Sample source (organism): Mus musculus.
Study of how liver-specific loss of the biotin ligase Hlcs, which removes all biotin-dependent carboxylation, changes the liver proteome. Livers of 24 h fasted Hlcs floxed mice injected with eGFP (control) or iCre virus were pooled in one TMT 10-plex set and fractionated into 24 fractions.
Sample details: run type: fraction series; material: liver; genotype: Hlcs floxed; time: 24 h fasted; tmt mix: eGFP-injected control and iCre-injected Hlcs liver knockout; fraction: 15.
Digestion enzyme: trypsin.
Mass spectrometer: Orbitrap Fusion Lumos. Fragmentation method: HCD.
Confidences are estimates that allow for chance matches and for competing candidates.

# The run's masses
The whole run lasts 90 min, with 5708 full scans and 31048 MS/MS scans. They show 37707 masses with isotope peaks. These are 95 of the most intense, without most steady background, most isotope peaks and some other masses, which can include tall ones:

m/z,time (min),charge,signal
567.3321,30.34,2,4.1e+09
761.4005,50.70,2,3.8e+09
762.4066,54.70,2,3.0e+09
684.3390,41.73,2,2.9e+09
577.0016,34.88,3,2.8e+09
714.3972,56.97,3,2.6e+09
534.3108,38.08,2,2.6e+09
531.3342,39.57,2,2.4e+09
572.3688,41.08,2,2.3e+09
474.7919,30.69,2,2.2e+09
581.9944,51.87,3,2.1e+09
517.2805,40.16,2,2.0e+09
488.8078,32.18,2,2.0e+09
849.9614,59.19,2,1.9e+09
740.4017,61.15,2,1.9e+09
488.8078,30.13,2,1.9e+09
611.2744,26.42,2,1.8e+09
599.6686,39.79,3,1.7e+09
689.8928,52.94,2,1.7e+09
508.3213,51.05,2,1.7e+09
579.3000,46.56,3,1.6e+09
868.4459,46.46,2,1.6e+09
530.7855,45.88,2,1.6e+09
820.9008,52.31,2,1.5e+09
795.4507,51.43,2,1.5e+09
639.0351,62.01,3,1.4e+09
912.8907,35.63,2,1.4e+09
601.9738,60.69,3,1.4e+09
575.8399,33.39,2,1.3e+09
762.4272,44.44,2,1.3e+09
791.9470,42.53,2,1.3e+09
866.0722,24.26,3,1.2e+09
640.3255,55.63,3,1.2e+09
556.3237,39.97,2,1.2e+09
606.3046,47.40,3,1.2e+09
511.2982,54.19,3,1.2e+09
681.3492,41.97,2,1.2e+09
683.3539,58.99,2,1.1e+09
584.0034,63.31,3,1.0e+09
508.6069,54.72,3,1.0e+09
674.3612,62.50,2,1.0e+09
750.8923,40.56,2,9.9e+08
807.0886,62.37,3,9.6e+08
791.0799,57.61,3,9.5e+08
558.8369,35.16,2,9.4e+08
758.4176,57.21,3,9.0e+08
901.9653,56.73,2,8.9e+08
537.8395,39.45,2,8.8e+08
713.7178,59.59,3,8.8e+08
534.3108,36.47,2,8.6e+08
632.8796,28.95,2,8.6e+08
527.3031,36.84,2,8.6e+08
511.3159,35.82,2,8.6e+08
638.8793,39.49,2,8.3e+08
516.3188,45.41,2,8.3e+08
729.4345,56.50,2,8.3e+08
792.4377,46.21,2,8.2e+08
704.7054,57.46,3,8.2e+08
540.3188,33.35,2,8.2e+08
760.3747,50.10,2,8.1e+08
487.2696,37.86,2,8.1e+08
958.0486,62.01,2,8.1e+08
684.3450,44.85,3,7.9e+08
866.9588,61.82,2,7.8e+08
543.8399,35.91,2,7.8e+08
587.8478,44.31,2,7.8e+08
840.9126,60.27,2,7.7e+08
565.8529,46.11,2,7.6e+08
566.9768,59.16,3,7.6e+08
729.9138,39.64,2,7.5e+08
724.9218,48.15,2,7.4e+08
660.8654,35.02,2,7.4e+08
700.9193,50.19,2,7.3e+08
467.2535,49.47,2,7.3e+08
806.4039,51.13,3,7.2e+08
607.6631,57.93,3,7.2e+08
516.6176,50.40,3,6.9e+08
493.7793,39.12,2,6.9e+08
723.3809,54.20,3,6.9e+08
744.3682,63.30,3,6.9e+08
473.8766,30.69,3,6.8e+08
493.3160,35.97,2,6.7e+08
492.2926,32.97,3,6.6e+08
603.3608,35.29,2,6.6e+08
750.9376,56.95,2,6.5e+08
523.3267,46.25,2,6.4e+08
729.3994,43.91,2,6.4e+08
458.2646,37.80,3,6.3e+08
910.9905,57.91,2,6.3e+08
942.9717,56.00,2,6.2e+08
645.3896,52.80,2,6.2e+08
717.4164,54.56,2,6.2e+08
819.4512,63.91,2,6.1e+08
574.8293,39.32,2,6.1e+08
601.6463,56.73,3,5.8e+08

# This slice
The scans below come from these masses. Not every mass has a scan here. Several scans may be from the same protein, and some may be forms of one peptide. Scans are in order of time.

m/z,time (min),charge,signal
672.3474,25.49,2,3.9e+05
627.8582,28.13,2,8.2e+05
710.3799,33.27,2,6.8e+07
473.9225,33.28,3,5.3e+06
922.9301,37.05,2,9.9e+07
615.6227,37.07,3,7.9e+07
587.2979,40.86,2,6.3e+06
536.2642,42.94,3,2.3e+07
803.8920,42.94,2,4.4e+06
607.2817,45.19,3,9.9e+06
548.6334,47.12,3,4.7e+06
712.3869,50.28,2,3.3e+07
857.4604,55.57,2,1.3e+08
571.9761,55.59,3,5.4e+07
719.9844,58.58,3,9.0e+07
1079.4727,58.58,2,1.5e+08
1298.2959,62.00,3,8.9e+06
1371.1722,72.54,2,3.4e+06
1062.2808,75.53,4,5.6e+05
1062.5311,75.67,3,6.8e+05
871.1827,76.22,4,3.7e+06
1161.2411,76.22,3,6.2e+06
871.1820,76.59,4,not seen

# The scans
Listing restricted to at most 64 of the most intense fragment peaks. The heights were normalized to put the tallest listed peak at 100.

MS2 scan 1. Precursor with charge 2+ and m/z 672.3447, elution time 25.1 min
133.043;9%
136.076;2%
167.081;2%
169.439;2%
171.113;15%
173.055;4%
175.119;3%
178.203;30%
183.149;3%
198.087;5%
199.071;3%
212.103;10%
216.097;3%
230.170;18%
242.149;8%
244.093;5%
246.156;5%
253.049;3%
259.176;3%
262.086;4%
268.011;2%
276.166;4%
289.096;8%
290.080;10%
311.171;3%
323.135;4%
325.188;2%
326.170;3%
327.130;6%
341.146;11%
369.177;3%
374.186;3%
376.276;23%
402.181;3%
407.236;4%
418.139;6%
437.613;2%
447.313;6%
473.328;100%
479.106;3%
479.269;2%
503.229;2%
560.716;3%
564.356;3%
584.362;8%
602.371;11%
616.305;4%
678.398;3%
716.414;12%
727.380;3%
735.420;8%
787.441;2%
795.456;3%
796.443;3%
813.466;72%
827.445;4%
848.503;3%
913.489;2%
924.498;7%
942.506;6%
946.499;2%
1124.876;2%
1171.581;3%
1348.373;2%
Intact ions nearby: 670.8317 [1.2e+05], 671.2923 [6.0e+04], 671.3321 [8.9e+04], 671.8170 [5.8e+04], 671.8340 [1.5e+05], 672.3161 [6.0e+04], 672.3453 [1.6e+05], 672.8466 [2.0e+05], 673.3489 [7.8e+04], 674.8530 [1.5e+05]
Ion assignments: 133.043 (immonium C(cam)), 171.113 (b2), 212.103 (PN internal), 216.097 (NE-CO internal), 230.170 (tag ion), 242.149 (b3), 244.093 (NE internal), 262.086 (C[Carbamidomethyl]E-CO internal), 289.096 (GAC[Carbamidomethyl] internal), 290.080 (C[Carbamidomethyl]E internal), 323.135 (EPN-H2O internal), 341.146 (EPN internal), 374.186 (a4), 376.276 (y1), 402.181 (b4), 407.236 (y5++), 418.139 (GAC[Carbamidomethyl]E internal), 473.328 (y2), 584.362 (y3-H2O), 602.371 (y3), 716.414 (y4), 795.456 (y5-H2O), 796.443 (y5-NH3), 813.466 (y5), 924.498 (y6-H2O), 942.506 (y6)
Putative IDs:
* IGAC[Carbamidomethyl]EPNEPK[TMT6plex], 0.99
From: ATP-dependent RNA helicase DHX29 (Dhx29, Q6PGC1)

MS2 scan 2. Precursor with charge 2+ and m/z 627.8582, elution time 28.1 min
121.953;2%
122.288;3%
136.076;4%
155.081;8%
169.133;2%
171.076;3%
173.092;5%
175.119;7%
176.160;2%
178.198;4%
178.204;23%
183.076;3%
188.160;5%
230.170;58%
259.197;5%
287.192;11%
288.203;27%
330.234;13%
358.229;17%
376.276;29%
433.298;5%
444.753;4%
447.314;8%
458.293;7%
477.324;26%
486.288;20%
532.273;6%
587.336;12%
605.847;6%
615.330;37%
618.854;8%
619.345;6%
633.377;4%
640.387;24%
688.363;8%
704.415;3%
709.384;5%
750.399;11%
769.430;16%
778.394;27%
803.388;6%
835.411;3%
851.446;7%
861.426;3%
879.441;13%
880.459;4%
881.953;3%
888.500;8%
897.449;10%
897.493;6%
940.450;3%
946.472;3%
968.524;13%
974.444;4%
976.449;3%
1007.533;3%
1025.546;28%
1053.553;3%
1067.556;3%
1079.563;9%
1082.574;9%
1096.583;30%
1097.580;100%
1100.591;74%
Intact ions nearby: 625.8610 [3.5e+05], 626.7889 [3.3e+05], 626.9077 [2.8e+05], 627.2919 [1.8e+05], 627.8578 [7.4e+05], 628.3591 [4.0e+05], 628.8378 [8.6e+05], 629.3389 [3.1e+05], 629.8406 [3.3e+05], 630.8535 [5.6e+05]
Ion assignments: 136.076 (immonium Y), 230.170 (tag ion), 259.197 (a1), 287.192 (b1), 330.234 (a2), 358.229 (b2), 376.276 (y1), 458.293 (a3), 477.324 (y2), 486.288 (b3), 587.336 (a4), 615.330 (b4), 618.854 (parent-H2O++), 619.345 (parent-NH3++), 640.387 (y3), 750.399 (a5), 769.430 (y4), 778.394 (b5), 851.446 (a6), 861.426 (b6-H2O), 879.441 (b6), 880.459 (y5-NH3), 897.493 (y5), 968.524 (y6)
Putative IDs:
* [TMT6plex]-GAQEYTK[TMT6plex], 0.99
From: Phosphatidylinositol 4,5-bisphosphate 3-kinase catalytic subunit alpha isoform (Pik3ca, P42337)

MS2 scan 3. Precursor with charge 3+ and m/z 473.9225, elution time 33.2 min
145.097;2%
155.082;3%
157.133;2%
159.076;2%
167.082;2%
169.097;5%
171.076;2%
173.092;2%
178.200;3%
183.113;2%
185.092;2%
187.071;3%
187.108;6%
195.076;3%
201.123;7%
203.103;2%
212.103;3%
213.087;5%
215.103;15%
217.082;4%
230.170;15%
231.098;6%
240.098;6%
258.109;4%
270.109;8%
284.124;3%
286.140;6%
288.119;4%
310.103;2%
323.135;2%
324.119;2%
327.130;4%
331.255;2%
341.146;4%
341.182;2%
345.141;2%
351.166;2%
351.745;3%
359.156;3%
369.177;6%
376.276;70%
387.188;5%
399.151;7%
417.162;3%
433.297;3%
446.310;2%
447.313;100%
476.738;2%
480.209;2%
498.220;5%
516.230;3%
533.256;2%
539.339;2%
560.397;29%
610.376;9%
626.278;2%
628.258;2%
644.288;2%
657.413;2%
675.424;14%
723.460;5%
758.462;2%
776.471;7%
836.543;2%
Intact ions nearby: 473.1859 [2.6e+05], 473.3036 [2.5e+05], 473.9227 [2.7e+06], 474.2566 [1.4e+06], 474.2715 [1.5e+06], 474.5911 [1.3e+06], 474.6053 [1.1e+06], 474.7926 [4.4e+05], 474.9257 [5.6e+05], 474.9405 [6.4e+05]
Ion assignments: 145.097 (AT-CO internal), 155.082 (AT-H2O internal), 159.076 (DA-CO internal), 173.092 (AT internal), 187.071 (DA internal), 187.108 (a2), 203.103 (TE-CO internal), 213.087 (TE-H2O internal), 215.103 (b2), 217.082 (TD internal), 230.170 (tag ion), 231.098 (TE internal), 240.098 (EQ-H2O internal), 258.109 (EQ internal), 270.109 (DAT-H2O internal), 286.140 (b3), 288.119 (DAT internal), 327.130 (QTD-H2O internal), 341.146 (TEQ-H2O internal), 345.141 (QTD internal), 359.156 (TEQ internal), 369.177 (b4-H2O), 376.276 (y1), 387.188 (b4), 417.162 (DATE internal), 447.313 (y2), 498.220 (b5-H2O), 516.230 (b5), 560.397 (y3), 626.278 (b6-H2O), 644.288 (b6), 657.413 (y4-H2O), 675.424 (y4), 758.462 (y5-H2O), 776.471 (y5)
Putative IDs:
* VDATEQTDLAK[TMT6plex], 0.99
From: Protein disulfide-isomerase A4 (Pdia4, P08003)

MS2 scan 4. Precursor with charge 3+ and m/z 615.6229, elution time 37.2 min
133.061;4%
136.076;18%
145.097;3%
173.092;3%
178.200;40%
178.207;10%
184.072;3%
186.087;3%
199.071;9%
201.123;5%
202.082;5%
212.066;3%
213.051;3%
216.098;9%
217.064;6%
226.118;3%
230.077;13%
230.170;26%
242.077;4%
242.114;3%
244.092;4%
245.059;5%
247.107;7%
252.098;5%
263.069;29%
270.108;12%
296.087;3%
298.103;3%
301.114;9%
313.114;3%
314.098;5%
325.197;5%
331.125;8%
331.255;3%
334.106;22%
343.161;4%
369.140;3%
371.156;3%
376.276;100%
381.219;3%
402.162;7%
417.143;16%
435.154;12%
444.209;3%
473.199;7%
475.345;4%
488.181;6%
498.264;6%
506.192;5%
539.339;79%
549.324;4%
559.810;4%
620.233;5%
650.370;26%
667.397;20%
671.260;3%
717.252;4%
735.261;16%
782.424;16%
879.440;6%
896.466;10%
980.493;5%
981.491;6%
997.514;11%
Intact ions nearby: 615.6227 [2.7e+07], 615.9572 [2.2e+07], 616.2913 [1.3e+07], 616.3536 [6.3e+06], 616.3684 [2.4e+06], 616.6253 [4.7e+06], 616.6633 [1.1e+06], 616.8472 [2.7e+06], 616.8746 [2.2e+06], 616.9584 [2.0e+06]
Ion assignments: 136.076 (immonium Y), 145.097 (AT-CO internal), 173.092 (AT internal), 186.087 (AN internal), 199.071 (b2-CH4SO), 202.082 (ND-CO internal), 216.098 (TN internal), 230.077 (ND internal), 230.170 (tag ion), 244.092 (DQ internal), 245.059 (b2-H2O), 263.069 (b2), 270.108 (b3-CH4SO), 301.114 (AND internal), 313.114 (TND-H2O internal), 331.125 (TND internal), 334.106 (b3), 343.161 (NDI internal), 371.156 (b4-CH4SO), 376.276 (y1), 402.162 (TAND internal), 417.143 (b4-H2O), 435.154 (b4), 444.209 (NDIT internal), 488.181 (b5-H2O), 506.192 (b5), 539.339 (y2), 620.233 (b6), 650.370 (y3-NH3), 667.397 (y3), 671.260 (b7-CH4SO), 717.252 (b7-H2O), 735.261 (b7), 782.424 (y4), 879.440 (y5-NH3), 896.466 (y5), 980.493 (y6-NH3), 981.491 (y6-NH3 M+1), 997.514 (y6)
Putative IDs:
* M[Oxidation]DATANDITNDQYK[TMT6plex], 0.99
From: Protein disulfide-isomerase A4 (Pdia4, P08003)

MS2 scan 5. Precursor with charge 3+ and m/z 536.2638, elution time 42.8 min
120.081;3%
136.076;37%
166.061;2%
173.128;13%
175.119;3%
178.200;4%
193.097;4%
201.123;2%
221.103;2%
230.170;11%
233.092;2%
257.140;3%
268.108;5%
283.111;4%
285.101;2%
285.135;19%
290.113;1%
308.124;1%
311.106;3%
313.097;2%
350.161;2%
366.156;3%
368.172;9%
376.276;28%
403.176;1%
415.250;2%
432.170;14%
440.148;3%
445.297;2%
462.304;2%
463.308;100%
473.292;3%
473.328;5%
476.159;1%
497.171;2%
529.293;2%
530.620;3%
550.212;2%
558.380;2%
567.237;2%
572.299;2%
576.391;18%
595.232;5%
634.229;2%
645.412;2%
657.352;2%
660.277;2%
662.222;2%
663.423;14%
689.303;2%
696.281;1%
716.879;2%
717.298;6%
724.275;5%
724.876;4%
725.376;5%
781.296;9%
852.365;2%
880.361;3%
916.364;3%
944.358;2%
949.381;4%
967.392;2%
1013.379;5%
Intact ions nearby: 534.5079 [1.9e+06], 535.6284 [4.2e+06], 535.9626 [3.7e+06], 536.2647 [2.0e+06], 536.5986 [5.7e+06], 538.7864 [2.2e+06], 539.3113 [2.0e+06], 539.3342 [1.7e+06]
Ion assignments: 120.081 (immonium F), 136.076 (immonium Y), 173.128 (SL-CO internal), 201.123 (SL internal), 230.170 (tag ion), 257.140 (a2), 283.111 (M[Oxidation]Y-CO internal), 285.101 (HM[Oxidation] internal), 285.135 (b2), 290.113 (GYS-H2O internal), 308.124 (GYS internal), 311.106 (M[Oxidation]Y internal), 368.172 (b3-CH4SO), 376.276 (y1), 432.170 (b3), 440.148 (M[Oxidation]YE internal), 445.297 (y2-H2O), 463.308 (y2), 497.171 (M[Oxidation]YEG internal), 558.380 (y3-H2O), 567.237 (a4), 576.391 (y3), 595.232 (b4), 645.412 (y4-H2O), 660.277 (b5-CH4SO), 663.423 (y4), 696.281 (a5), 717.298 (b6-CH4SO), 724.275 (b5), 781.296 (b6), 880.361 (b7-CH4SO), 916.364 (a7), 944.358 (b7), 967.392 (b8-CH4SO), 1013.379 (b8-H2O)
Putative IDs:
* FHM[Oxidation]YEGYSLSK[TMT6plex], 0.99
From: Purine nucleoside phosphorylase (Pnp, P23492)

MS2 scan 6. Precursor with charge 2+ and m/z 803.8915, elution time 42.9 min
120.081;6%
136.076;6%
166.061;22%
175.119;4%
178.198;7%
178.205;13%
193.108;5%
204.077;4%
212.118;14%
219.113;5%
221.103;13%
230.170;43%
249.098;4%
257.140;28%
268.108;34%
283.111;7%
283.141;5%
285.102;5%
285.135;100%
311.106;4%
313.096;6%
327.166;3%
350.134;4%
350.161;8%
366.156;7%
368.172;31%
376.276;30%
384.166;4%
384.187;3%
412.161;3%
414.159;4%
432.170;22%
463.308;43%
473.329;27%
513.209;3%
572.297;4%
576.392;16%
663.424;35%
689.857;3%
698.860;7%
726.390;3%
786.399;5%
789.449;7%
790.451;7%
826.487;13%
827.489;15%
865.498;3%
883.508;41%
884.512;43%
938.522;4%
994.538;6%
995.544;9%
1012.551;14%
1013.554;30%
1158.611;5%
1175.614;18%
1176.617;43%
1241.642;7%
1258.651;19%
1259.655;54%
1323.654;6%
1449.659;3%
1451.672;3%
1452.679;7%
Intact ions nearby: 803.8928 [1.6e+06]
The same neutral mass as scan 5, in a different charge state and at about the same time. Shared peaks include scan 5's b2, b3, y1, y2, y3 and y4.
Ion assignments: 120.081 (immonium F), 136.076 (immonium Y), 230.170 (tag ion), 257.140 (a2), 283.111 (M[Oxidation]Y-CO internal), 285.102 (HM[Oxidation] internal), 285.135 (b2), 311.106 (M[Oxidation]Y internal), 350.134 (YEG internal), 368.172 (b3-CH4SO), 376.276 (y1), 414.159 (b3-H2O), 432.170 (b3), 463.308 (y2), 576.392 (y3), 663.424 (y4), 826.487 (y5), 865.498 (y6-H2O), 883.508 (y6), 884.512 (y6 M+1), 994.538 (y7-H2O), 1012.551 (y7), 1175.614 (y8), 1258.651 (y9-CH4SO)
Putative IDs:
* FHM[Oxidation]YEGYSLSK[TMT6plex], 0.99
From: Purine nucleoside phosphorylase (Pnp, P23492)

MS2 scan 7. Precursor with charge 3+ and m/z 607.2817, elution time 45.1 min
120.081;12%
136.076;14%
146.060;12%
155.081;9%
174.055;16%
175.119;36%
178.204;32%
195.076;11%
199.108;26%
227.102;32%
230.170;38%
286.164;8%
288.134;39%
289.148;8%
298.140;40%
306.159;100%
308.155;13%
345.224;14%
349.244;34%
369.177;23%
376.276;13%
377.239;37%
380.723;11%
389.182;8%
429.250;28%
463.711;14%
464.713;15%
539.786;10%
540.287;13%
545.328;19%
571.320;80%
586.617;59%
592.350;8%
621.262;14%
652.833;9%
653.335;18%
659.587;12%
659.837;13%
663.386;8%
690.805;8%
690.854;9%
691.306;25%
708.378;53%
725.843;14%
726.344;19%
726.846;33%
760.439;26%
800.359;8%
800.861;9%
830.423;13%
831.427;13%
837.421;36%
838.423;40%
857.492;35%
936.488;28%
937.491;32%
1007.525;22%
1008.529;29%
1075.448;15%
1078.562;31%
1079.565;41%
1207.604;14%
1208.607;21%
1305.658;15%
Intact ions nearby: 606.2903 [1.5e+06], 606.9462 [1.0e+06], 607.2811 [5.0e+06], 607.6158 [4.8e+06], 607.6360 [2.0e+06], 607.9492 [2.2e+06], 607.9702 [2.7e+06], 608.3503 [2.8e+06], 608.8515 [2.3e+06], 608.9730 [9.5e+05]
Ion assignments: 120.081 (immonium F), 136.076 (immonium Y), 175.119 (y1), 230.170 (tag ion), 289.148 (y4++), 306.159 (y2), 349.244 (a1), 377.239 (b1), 463.711 (y7++), 545.328 (b3), 830.423 (b6-CH4SO), 831.427 (b6-CH4SO M+1)
Putative IDs:
* [TMT6plex]-FPAM[Oxidation]SDAYDRDMR, 0.99
From: Purine nucleoside phosphorylase (Pnp, P23492)

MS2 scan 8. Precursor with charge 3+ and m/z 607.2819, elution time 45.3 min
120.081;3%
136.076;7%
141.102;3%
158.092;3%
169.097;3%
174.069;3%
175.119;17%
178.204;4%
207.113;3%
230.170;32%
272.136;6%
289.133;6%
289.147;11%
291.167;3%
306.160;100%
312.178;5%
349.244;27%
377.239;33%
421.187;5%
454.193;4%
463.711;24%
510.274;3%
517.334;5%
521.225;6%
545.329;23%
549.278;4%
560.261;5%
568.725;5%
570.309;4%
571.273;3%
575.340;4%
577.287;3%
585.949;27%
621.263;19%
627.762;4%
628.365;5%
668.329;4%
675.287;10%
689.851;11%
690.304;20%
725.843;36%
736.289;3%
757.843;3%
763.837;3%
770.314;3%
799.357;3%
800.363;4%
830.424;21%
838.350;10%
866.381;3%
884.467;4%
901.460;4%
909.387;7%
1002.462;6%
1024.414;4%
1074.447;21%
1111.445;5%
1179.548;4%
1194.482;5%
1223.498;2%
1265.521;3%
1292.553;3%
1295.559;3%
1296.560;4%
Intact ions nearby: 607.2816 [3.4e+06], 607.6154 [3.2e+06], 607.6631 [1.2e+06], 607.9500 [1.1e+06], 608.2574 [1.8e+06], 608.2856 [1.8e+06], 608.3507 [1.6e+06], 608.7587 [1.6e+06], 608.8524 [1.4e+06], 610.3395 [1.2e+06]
The same precursor as scan 7 and at about the same time. The peaks in common include scan 7's b1, b3, y1, y2, y4++ and y7++.
Ion assignments: 120.081 (immonium F), 136.076 (immonium Y), 141.102 (PA-CO internal), 158.092 (y1-NH3), 169.097 (PA internal), 175.119 (y1), 230.170 (tag ion), 272.136 (DR internal), 289.133 (y2-NH3), 289.147 (y4++), 306.160 (y2), 349.244 (a1), 377.239 (b1), 421.187 (y3), 463.711 (y7++), 517.334 (a3), 521.225 (y8++), 545.329 (b3), 560.261 (y4-NH3), 577.287 (y4), 585.949 (parent-CH4SO+++), 628.365 (b4-CH4SO), 675.287 (y5-NH3), 757.843 (b11++), 830.424 (b6-CH4SO), 838.350 (y6-NH3), 901.460 (b7-CH4SO), 909.387 (y7-NH3), 1024.414 (y8-NH3), 1111.445 (y9-NH3), 1179.548 (b9-CH4SO)
Putative IDs:
* [TMT6plex]-FPAM[Oxidation]SDAYDRDMR, 0.99
From: Purine nucleoside phosphorylase (Pnp, P23492)

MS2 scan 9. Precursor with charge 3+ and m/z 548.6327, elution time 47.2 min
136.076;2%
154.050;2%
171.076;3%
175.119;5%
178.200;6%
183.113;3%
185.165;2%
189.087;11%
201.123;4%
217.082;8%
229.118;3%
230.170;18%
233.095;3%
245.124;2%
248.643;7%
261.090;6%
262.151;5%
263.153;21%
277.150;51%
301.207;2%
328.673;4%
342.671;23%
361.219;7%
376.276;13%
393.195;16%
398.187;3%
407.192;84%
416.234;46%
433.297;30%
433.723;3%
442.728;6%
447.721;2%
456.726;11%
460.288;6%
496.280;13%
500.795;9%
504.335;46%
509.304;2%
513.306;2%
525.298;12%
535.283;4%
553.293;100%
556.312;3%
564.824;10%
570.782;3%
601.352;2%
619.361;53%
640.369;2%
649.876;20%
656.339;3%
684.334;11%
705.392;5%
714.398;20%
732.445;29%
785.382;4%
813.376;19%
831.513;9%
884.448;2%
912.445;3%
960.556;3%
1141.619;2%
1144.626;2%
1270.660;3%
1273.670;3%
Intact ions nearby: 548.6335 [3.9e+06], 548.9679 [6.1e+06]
Ion assignments: 201.123 (EV-CO internal), 229.118 (EV internal), 230.170 (tag ion), 233.095 (ME-CO internal), 261.090 (ME internal), 277.150 (b3++), 301.207 (b1), 342.671 (b4++), 376.276 (y1), 398.187 (b5-H2O++), 407.192 (b5++), 416.234 (b2), 433.297 (y2), 447.721 (b6-H2O++), 456.726 (b6++), 504.335 (y3), 525.298 (a3), 535.283 (b3-H2O), 553.293 (b3), 570.782 (b8++), 601.352 (y4-H2O), 619.361 (y4), 656.339 (a4), 684.334 (b4), 732.445 (y5), 785.382 (a5), 813.376 (b5), 831.513 (y6), 884.448 (a6), 912.445 (b6), 960.556 (y7)
Putative IDs:
* [TMT6plex]-AN[Deamidated]HMEVLDAGK[TMT6plex], 0.99
From: Purine nucleoside phosphorylase (Pnp, P23492)

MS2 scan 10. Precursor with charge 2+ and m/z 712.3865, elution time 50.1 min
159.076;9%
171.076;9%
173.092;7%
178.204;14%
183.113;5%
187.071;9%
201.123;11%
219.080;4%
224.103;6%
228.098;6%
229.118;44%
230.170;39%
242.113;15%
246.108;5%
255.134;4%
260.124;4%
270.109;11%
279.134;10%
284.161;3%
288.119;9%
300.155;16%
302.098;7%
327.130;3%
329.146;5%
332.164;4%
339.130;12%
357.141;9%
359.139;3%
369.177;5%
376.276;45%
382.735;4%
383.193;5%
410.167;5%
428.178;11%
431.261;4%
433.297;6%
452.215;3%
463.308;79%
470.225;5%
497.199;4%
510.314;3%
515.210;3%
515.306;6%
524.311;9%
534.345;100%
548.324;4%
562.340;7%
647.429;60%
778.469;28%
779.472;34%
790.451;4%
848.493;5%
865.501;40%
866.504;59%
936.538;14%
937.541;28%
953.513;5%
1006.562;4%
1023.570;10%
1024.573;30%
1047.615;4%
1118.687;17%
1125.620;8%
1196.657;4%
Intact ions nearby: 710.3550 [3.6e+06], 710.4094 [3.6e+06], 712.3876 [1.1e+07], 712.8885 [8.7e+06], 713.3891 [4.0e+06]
Ion assignments: 159.076 (SA internal), 173.092 (AT internal), 187.071 (DA internal), 201.123 (a2), 219.080 (SM internal), 228.098 (SAS-H2O internal), 229.118 (b2), 230.170 (tag ion), 242.113 (ATS-H2O internal), 246.108 (SAS internal), 260.124 (ATS internal), 270.109 (DAT-H2O internal), 288.119 (DAT internal), 300.155 (b3), 332.164 (SML internal), 376.276 (y1), 383.193 (b4-H2O), 463.308 (y2), 470.225 (b5-H2O), 534.345 (y3), 647.429 (y4), 778.469 (y5), 865.501 (y6), 936.538 (y7), 1023.570 (y8)
Putative IDs:
* IDATSASMLASK[TMT6plex], 0.99
From: Protein disulfide-isomerase A4 (Pdia4, P08003)

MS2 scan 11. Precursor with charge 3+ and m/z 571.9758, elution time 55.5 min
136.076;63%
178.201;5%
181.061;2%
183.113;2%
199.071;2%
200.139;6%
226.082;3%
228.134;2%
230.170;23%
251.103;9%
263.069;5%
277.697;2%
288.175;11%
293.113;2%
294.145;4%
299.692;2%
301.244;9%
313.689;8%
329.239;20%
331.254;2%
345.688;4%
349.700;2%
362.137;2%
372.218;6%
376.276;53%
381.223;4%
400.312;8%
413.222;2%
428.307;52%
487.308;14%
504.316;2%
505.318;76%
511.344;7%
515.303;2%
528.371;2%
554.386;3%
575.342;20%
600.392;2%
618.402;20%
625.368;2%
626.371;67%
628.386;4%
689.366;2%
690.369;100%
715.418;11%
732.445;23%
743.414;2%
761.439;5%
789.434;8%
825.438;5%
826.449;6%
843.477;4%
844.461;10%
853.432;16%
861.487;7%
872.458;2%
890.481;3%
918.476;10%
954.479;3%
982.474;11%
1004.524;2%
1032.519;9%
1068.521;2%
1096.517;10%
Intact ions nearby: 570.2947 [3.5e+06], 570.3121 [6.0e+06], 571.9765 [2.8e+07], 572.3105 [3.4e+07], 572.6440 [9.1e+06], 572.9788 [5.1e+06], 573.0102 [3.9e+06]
Ion assignments: 136.076 (immonium Y), 200.139 (NL-CO internal), 228.134 (NL internal), 230.170 (tag ion), 263.069 (M[Oxidation]D internal), 293.113 (YE internal), 301.244 (a1), 329.239 (b1), 362.137 (VM[Oxidation]D internal), 376.276 (y1), 400.312 (a2), 428.307 (b2), 487.308 (y2-H2O), 505.318 (y2), 511.344 (b3-CH4SO), 575.342 (b3), 600.392 (y3-H2O), 618.402 (y3), 626.371 (b4-CH4SO), 690.369 (b4), 715.418 (y4-NH3), 732.445 (y4), 789.434 (b5-CH4SO), 825.438 (a5), 843.477 (y5-H2O), 844.461 (y5-NH3), 853.432 (b5), 861.487 (y5), 918.476 (b6-CH4SO), 954.479 (a6), 982.474 (b6), 1032.519 (b7-CH4SO), 1068.521 (a7), 1096.517 (b7)
Putative IDs:
* [TMT6plex]-VVM[Oxidation]DYENLEK[TMT6plex], 0.99
From: Purine nucleoside phosphorylase (Pnp, P23492)

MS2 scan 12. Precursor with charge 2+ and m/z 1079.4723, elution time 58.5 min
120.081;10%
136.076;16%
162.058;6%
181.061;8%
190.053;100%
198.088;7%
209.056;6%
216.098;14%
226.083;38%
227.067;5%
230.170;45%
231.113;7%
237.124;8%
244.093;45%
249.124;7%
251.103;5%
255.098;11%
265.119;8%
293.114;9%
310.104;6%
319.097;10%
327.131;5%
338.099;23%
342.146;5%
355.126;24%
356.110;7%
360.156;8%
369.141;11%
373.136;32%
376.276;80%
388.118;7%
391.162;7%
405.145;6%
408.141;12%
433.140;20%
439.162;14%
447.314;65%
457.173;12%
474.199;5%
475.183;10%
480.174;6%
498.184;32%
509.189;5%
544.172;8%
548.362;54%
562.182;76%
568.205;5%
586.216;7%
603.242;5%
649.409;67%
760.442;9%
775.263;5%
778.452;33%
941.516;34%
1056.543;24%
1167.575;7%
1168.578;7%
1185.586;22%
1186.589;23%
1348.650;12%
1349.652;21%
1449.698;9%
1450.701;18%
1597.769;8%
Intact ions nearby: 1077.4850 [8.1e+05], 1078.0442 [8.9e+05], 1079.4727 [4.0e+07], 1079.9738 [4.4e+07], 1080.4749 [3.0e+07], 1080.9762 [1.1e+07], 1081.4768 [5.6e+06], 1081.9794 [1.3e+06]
Ion assignments: 120.081 (immonium F), 136.076 (immonium Y), 162.058 (a1), 190.053 (b1), 216.098 (EN-CO internal), 226.083 (EN-H2O internal), 230.170 (tag ion), 231.113 (FT-H2O internal), 237.124 (TY-CO internal), 244.093 (EN internal), 249.124 (FT internal), 255.098 (b2-CH4SO), 265.119 (TY internal), 293.114 (YE internal), 319.097 (b2), 355.126 (ENE-H2O internal), 369.141 (b3-CH4SO), 373.136 (ENE internal), 376.276 (y1), 391.162 (NEF internal), 405.145 (a3), 408.141 (YED internal), 433.140 (b3), 447.314 (y2), 498.184 (b4-CH4SO), 509.189 (TYED internal), 544.172 (b4-H2O), 548.362 (y3), 562.182 (b4), 649.409 (y4), 760.442 (y5-H2O), 778.452 (y5), 941.516 (y6), 1056.543 (y7), 1167.575 (y8-H2O), 1168.578 (y8-H2O M+1), 1185.586 (y8), 1186.589 (y8 M+1), 1348.650 (y9), 1449.698 (y10)
Putative IDs:
* [Acetyl]-M[Oxidation]ENEFTYEDYETTAK[TMT6plex], 0.99
From: Purine nucleoside phosphorylase (Pnp, P23492)

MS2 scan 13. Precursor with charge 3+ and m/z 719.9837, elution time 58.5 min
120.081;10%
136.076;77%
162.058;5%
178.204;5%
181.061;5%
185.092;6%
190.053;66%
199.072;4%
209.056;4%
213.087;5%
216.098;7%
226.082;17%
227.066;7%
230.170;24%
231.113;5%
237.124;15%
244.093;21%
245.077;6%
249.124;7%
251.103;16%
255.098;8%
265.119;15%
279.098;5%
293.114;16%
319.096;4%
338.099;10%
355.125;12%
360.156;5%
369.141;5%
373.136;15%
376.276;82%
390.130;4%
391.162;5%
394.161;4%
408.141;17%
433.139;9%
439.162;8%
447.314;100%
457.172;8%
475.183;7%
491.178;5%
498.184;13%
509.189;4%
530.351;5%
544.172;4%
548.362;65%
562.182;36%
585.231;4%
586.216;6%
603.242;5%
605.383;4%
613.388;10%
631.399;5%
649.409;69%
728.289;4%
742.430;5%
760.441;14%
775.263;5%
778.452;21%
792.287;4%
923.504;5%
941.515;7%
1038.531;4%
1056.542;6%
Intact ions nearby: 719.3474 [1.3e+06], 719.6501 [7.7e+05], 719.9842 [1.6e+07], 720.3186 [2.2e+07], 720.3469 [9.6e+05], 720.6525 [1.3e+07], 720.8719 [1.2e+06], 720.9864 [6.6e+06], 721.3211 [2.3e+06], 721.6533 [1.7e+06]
The same neutral mass as scan 12, at another charge and at about the same time. Shared peaks include scan 12's b4, y1, y2, y3, y4, y5, y6 and y7.
Ion assignments: 120.081 (immonium F), 136.076 (immonium Y), 162.058 (a1), 190.053 (b1), 216.098 (EN-CO internal), 226.082 (EN-H2O internal), 227.066 (ED-H2O internal), 230.170 (tag ion), 231.113 (FT-H2O internal), 237.124 (TY-CO internal), 244.093 (EN internal), 245.077 (ED internal), 249.124 (FT internal), 251.103 (DY-CO internal), 255.098 (b2-CH4SO), 265.119 (TY internal), 279.098 (DY internal), 293.114 (YE internal), 319.096 (b2), 355.125 (ENE-H2O internal), 369.141 (b3-CH4SO), 373.136 (ENE internal), 376.276 (y1), 390.130 (YED-H2O internal), 391.162 (NEF internal), 394.161 (TYE internal), 408.141 (YED internal), 433.139 (b3), 447.314 (y2), 498.184 (b4-CH4SO), 509.189 (TYED internal), 530.351 (y3-H2O), 544.172 (b4-H2O), 548.362 (y3), 562.182 (b4), 631.399 (y4-H2O), 649.409 (y4), 760.441 (y5-H2O), 778.452 (y5), 792.287 (b6-H2O), 923.504 (y6-H2O), 941.515 (y6), 1038.531 (y7-H2O), 1056.542 (y7)
Putative IDs:
* [Acetyl]-M[Oxidation]ENEFTYEDYETTAK[TMT6plex], 0.99
From: Purine nucleoside phosphorylase (Pnp, P23492)

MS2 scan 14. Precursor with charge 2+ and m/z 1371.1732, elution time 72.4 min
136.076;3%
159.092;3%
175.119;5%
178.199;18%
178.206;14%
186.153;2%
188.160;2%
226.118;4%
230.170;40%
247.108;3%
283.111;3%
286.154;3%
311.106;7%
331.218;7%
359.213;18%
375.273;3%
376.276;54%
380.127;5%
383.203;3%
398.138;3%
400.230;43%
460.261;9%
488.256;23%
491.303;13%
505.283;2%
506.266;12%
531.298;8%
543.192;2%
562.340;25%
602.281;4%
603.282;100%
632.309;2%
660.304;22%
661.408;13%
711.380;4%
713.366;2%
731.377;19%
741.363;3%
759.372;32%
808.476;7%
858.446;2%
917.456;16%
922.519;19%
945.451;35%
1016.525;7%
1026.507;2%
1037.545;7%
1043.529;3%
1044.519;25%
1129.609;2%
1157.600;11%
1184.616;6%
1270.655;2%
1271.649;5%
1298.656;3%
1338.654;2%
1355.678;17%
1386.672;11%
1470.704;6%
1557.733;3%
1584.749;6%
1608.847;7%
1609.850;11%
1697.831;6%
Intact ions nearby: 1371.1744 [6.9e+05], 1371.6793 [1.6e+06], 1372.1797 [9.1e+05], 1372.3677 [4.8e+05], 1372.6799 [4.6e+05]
Ion assignments: 159.092 (immonium W), 230.170 (tag ion), 286.154 (VW internal), 331.218 (a1), 359.213 (b1), 376.276 (y1), 460.261 (a2), 488.256 (b2), 491.303 (y2), 562.340 (y3), 603.282 (b3), 632.309 (a4), 660.304 (b4), 661.408 (y4), 731.377 (a5), 741.363 (b5-H2O), 759.372 (b5), 808.476 (y5), 917.456 (a6), 922.519 (y6), 945.451 (b6), 1016.525 (a7), 1026.507 (b7-H2O), 1037.545 (y7), 1044.519 (b7), 1129.609 (a8), 1157.600 (b8), 1184.616 (y8), 1271.649 (b9), 1298.656 (y9), 1338.654 (y10-NH3), 1355.678 (y10), 1386.672 (b10), 1470.704 (y11), 1557.733 (b12), 1584.749 (y12), 1697.831 (y13)
Putative IDs:
* [TMT6plex]-EEN[Deamidated]GVWVLNDGNFDNFVADK[TMT6plex], 0.99
From: Protein disulfide-isomerase A4 (Pdia4, P08003)

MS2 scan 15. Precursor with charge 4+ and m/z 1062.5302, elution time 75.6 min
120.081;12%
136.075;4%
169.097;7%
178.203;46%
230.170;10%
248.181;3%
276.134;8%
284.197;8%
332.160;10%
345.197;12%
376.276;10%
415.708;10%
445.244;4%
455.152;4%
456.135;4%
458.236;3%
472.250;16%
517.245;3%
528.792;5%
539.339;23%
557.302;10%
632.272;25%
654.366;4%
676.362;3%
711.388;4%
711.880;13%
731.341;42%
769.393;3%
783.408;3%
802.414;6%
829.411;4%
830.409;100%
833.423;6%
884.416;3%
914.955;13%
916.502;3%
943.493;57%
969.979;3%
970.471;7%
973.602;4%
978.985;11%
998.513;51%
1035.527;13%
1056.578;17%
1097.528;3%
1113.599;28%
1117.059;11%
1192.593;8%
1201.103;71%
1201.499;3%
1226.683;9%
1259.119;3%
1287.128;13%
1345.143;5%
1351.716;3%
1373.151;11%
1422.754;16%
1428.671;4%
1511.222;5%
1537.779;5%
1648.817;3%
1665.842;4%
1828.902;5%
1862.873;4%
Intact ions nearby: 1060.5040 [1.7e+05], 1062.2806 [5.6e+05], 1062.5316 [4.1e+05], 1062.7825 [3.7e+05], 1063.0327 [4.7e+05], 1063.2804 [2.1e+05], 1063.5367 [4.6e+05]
Ion assignments: 120.081 (immonium F), 136.075 (immonium Y), 169.097 (PA internal), 230.170 (tag ion), 276.134 (FQ internal), 284.197 (IIG internal), 332.160 (PAY internal), 345.197 (b1), 376.276 (y1), 445.244 (PAYL internal), 517.245 (b3), 539.339 (y2), 632.272 (b4), 654.366 (y3), 676.362 (y9++), 711.880 (y10++), 731.341 (b5), 769.393 (y11++), 783.408 (y4), 802.414 (a6), 830.409 (b6), 833.423 (y12++), 914.955 (y13++), 943.493 (b7), 969.979 (y14-H2O++), 970.471 (y14-NH3++), 978.985 (y14++), 1035.527 (y15++), 1056.578 (b8), 1113.599 (b9), 1117.059 (y16++), 1192.593 (y18-NH3++), 1201.103 (y18++), 1226.683 (b10), 1287.128 (y20++), 1351.716 (y9), 1373.151 (y22++), 1422.754 (y10), 1428.671 (y23-NH3++), 1537.779 (y11), 1648.817 (y12-NH3), 1665.842 (y12), 1828.902 (y13)
Putative IDs:
* [TMT6plex]-DGDDVVIIGLFQGDGDPAYLQYQDAANNLREDYK[TMT6plex] with an M+1 precursor, 0.98
From: Protein disulfide-isomerase A4 (Pdia4, P08003)

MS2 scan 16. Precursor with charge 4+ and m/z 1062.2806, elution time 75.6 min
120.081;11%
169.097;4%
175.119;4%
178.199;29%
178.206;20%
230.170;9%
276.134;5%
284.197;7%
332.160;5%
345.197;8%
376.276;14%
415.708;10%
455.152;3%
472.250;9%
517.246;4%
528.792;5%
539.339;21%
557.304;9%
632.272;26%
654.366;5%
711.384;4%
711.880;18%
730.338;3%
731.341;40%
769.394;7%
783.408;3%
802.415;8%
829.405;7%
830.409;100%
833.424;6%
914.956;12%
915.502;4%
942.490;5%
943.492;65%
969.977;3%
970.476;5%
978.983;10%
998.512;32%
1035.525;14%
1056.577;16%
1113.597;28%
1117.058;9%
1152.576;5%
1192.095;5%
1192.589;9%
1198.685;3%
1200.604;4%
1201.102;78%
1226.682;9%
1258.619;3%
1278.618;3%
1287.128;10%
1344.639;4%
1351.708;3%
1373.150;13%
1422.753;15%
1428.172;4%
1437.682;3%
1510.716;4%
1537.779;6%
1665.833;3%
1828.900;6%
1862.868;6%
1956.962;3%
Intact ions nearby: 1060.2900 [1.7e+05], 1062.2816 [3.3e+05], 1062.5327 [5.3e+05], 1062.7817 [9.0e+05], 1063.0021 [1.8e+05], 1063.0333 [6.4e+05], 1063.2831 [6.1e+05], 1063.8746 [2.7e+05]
Ion assignments: 120.081 (immonium F), 169.097 (PA internal), 230.170 (tag ion), 276.134 (FQ internal), 284.197 (IIG internal), 332.160 (PAY internal), 345.197 (b1), 376.276 (y1), 517.246 (b3), 539.339 (y2), 632.272 (b4), 654.366 (y3), 711.880 (y10++), 731.341 (b5), 769.394 (y11++), 783.408 (y4), 802.415 (a6), 830.409 (b6), 833.424 (y12++), 914.956 (y13++), 915.502 (a7), 943.492 (b7), 969.977 (y14-H2O++), 970.476 (y14-NH3++), 978.983 (y14++), 1035.525 (y15++), 1056.577 (b8), 1113.597 (b9), 1117.058 (y16++), 1152.576 (y17++), 1192.095 (y18-H2O++), 1192.589 (y18-NH3++), 1198.685 (a10), 1201.102 (y18++), 1226.682 (b10), 1258.619 (y19++), 1278.618 (y20-NH3++), 1287.128 (y20++), 1344.639 (y21++), 1351.708 (y9), 1373.150 (y22++), 1422.753 (y10), 1428.172 (y23-H2O++), 1510.716 (y24++), 1537.779 (y11), 1665.833 (y12), 1828.900 (y13), 1956.962 (y14)
Putative IDs:
* [TMT6plex]-DGDDVVIIGLFQGDGDPAYLQYQDAANNLREDYK[TMT6plex], 0.99
From: Protein disulfide-isomerase A4 (Pdia4, P08003)

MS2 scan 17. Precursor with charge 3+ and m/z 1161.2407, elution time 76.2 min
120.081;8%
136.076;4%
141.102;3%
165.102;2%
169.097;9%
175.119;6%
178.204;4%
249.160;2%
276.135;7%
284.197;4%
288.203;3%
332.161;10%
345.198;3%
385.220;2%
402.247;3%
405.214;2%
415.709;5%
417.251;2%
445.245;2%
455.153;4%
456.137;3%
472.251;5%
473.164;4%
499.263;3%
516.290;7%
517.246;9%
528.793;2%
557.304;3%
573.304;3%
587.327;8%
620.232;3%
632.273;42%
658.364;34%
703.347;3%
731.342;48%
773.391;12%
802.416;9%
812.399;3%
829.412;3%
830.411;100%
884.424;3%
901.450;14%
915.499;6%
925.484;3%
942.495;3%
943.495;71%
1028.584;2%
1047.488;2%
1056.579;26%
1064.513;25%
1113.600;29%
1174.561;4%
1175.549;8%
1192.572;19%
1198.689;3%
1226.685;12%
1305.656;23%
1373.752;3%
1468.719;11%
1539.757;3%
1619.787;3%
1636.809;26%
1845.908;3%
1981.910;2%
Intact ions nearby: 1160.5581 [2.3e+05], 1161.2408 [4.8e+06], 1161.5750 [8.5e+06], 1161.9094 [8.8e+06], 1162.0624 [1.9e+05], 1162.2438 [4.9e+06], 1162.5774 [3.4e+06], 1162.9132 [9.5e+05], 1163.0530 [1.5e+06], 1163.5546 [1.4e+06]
Against scan 16, this peptide measures about 764.39 Da lighter. The peaks in common include that scan's b3, b4, b5, b6, b7, b8, b9 and b10. Moved by the same mass: scan 16's y9 to 587.327 (y5 here), y10 to 658.364 (y6 here), y11 to 773.391 (y7 here), y12 to 901.450 (y8 here), y13 to 1064.513 (y9 here).
Ion assignments: 120.081 (immonium F), 136.076 (immonium Y), 141.102 (PA-CO internal), 169.097 (PA internal), 175.119 (y1), 276.135 (FQ internal), 284.197 (IIG internal), 288.203 (y2), 332.161 (PAY internal), 345.198 (b1), 385.220 (y3-NH3), 402.247 (y3), 405.214 (YLQ internal), 445.245 (PAYL internal), 499.263 (y4-NH3), 516.290 (y4), 517.246 (b3), 573.304 (PAYLQ internal), 587.327 (y5), 632.273 (b4), 658.364 (y6), 703.347 (a5), 731.342 (b5), 773.391 (y7), 802.416 (a6), 812.399 (b6-H2O), 830.411 (b6), 884.424 (y8-NH3), 901.450 (y8), 915.499 (a7), 925.484 (b7-H2O), 943.495 (b7), 1028.584 (a8), 1047.488 (y9-NH3), 1056.579 (b8), 1064.513 (y9), 1113.600 (b9), 1174.561 (y10-H2O), 1175.549 (y10-NH3), 1192.572 (y10), 1198.689 (a10), 1226.685 (b10), 1305.656 (y11), 1373.752 (b11), 1468.719 (y12), 1539.757 (y13), 1619.787 (y14-NH3), 1636.809 (y14), 1845.908 (b16)
Putative IDs:
* [TMT6plex]-DGDDVVIIGLFQGDGDPAYLQYQDAANNLR, 0.99
From: Protein disulfide-isomerase A4 (Pdia4, P08003)

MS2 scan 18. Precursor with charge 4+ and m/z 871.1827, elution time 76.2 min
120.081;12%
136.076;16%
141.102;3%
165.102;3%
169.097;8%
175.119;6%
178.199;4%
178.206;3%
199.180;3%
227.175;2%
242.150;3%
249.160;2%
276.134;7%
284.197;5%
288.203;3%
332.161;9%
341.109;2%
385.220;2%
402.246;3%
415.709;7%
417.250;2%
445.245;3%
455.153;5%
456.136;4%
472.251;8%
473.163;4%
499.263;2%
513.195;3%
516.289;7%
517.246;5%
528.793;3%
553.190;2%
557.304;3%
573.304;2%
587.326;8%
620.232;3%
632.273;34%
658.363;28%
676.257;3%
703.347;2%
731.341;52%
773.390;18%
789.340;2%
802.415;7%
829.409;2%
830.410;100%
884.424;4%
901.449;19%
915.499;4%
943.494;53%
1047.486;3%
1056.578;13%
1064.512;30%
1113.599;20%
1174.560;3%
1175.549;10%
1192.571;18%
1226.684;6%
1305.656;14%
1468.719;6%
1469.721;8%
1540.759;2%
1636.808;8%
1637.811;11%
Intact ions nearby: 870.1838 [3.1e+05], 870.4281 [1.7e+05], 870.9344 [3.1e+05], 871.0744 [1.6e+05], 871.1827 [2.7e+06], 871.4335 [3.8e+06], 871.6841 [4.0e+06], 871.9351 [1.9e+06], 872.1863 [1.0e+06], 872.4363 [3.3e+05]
Same neutral mass as scan 17, in a different charge state and at about the same time. Recurring here: scan 17's y6, y7, y8, y9, y10, y11, y12 and y14.
Ion assignments: 120.081 (immonium F), 136.076 (immonium Y), 141.102 (PA-CO internal), 169.097 (PA internal), 175.119 (y1), 199.180 (II-CO internal), 227.175 (II internal), 242.150 (LQ internal), 276.134 (FQ internal), 284.197 (IIG internal), 288.203 (y2), 332.161 (PAY internal), 385.220 (y3-NH3), 402.246 (y3), 445.245 (PAYL internal), 499.263 (y4-NH3), 516.289 (y4), 517.246 (b3), 573.304 (PAYLQ internal), 587.326 (y5), 632.273 (b4), 658.363 (y6), 703.347 (a5), 731.341 (b5), 773.390 (y7), 802.415 (a6), 830.410 (b6), 884.424 (y8-NH3), 901.449 (y8), 915.499 (a7), 943.494 (b7), 1047.486 (y9-NH3), 1056.578 (b8), 1064.512 (y9), 1113.599 (b9), 1174.560 (y10-H2O), 1175.549 (y10-NH3), 1192.571 (y10), 1226.684 (b10), 1305.656 (y11), 1468.719 (y12), 1469.721 (y12 M+1), 1540.759 (y28++), 1636.808 (y14), 1637.811 (y14 M+1)
Putative IDs:
* [TMT6plex]-DGDDVVIIGLFQGDGDPAYLQYQDAANNLR, 0.99
From: Protein disulfide-isomerase A4 (Pdia4, P08003)

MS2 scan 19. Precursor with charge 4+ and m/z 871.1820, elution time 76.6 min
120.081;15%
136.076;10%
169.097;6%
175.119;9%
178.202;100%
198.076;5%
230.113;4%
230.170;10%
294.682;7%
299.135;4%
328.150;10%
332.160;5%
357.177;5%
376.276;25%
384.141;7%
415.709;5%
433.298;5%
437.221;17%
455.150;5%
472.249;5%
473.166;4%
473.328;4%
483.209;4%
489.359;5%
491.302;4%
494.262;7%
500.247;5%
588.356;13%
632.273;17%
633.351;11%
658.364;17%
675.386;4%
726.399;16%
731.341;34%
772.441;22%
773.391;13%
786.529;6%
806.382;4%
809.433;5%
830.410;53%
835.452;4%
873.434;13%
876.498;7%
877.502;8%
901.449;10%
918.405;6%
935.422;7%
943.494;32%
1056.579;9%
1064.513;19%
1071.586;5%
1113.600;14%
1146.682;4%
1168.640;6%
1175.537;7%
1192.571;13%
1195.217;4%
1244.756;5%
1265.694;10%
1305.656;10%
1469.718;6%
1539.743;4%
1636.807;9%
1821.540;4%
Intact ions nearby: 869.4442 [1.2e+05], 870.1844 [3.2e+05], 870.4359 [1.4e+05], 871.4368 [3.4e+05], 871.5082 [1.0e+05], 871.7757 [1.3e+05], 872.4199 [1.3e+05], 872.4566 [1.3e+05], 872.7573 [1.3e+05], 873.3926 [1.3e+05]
Same neutral mass as scan 17, at another charge and at about the same time. Recurring here: that scan's y6, y7, y8, y9, y10, y11, y13 and y14.
Ion assignments: 120.081 (immonium F), 136.076 (immonium Y), 169.097 (PA internal), 175.119 (y1), 230.170 (tag ion), 332.160 (PAY internal), 632.273 (b4), 658.364 (y6), 731.341 (b5), 773.391 (y7), 830.410 (b6), 901.449 (y8), 943.494 (b7), 1056.579 (b8), 1064.513 (y9), 1113.600 (b9), 1175.537 (y10-NH3), 1192.571 (y10), 1305.656 (y11), 1539.743 (y13), 1636.807 (y14)
Putative IDs:
* [TMT6plex]-DGDDVVIIGLFQGDGDPAYLQYQDAANNLR, 0.99
From: Protein disulfide-isomerase A4 (Pdia4, P08003)

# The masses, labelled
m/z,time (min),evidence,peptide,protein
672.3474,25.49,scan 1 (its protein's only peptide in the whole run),IGAC[Carbamidomethyl]EPNEPK[TMT6plex],Dhx29 (rests on one peptide)
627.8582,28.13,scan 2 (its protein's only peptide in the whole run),[TMT6plex]-GAQEYTK[TMT6plex],Pik3ca (rests on one peptide)
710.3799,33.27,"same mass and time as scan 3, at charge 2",VDATEQTDLAK[TMT6plex],Pdia4
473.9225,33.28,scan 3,VDATEQTDLAK[TMT6plex],Pdia4
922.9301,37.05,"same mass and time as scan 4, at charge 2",M[Oxidation]DATANDITNDQYK[TMT6plex],Pdia4
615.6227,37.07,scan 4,M[Oxidation]DATANDITNDQYK[TMT6plex],Pdia4
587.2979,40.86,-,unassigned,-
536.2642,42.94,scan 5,FHM[Oxidation]YEGYSLSK[TMT6plex],Pnp
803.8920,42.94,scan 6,FHM[Oxidation]YEGYSLSK[TMT6plex],Pnp
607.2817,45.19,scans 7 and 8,[TMT6plex]-FPAM[Oxidation]SDAYDRDMR,Pnp
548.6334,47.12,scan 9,[TMT6plex]-AN[Deamidated]HMEVLDAGK[TMT6plex],Pnp
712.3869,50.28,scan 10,IDATSASMLASK[TMT6plex],Pdia4
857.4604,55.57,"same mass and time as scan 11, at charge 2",[TMT6plex]-VVM[Oxidation]DYENLEK[TMT6plex],Pnp
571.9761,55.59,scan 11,[TMT6plex]-VVM[Oxidation]DYENLEK[TMT6plex],Pnp
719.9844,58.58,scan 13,[Acetyl]-M[Oxidation]ENEFTYEDYETTAK[TMT6plex],Pnp
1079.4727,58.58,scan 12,[Acetyl]-M[Oxidation]ENEFTYEDYETTAK[TMT6plex],Pnp
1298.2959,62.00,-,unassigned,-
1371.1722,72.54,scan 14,[TMT6plex]-EEN[Deamidated]GVWVLNDGNFDNFVADK[TMT6plex],Pdia4
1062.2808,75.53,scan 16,[TMT6plex]-DGDDVVIIGLFQGDGDPAYLQYQDAANNLREDYK[TMT6plex],Pdia4
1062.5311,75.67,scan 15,[TMT6plex]-DGDDVVIIGLFQGDGDPAYLQYQDAANNLREDYK[TMT6plex] with an M+1 precursor,Pdia4
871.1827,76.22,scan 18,[TMT6plex]-DGDDVVIIGLFQGDGDPAYLQYQDAANNLR,Pdia4
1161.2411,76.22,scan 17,[TMT6plex]-DGDDVVIIGLFQGDGDPAYLQYQDAANNLR,Pdia4
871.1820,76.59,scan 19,[TMT6plex]-DGDDVVIIGLFQGDGDPAYLQYQDAANNLR,Pdia4

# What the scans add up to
- Scans 3, 4, 10, 14, 15, 16, 17, 18 and 19: 6 peptides of Protein disulfide-isomerase A4 (Pdia4, P08003). These scans cover residues 53-72, 113-124, 228-238, 295-328 and 576-589 of its 638 residues.
- Scans 5, 6, 7, 8, 9, 11, 12 and 13: 5 peptides of Purine nucleoside phosphorylase (Pnp, P23492). These scans cover residues 1-15, 85-95, 159-171 and 245-265 of its 289 residues.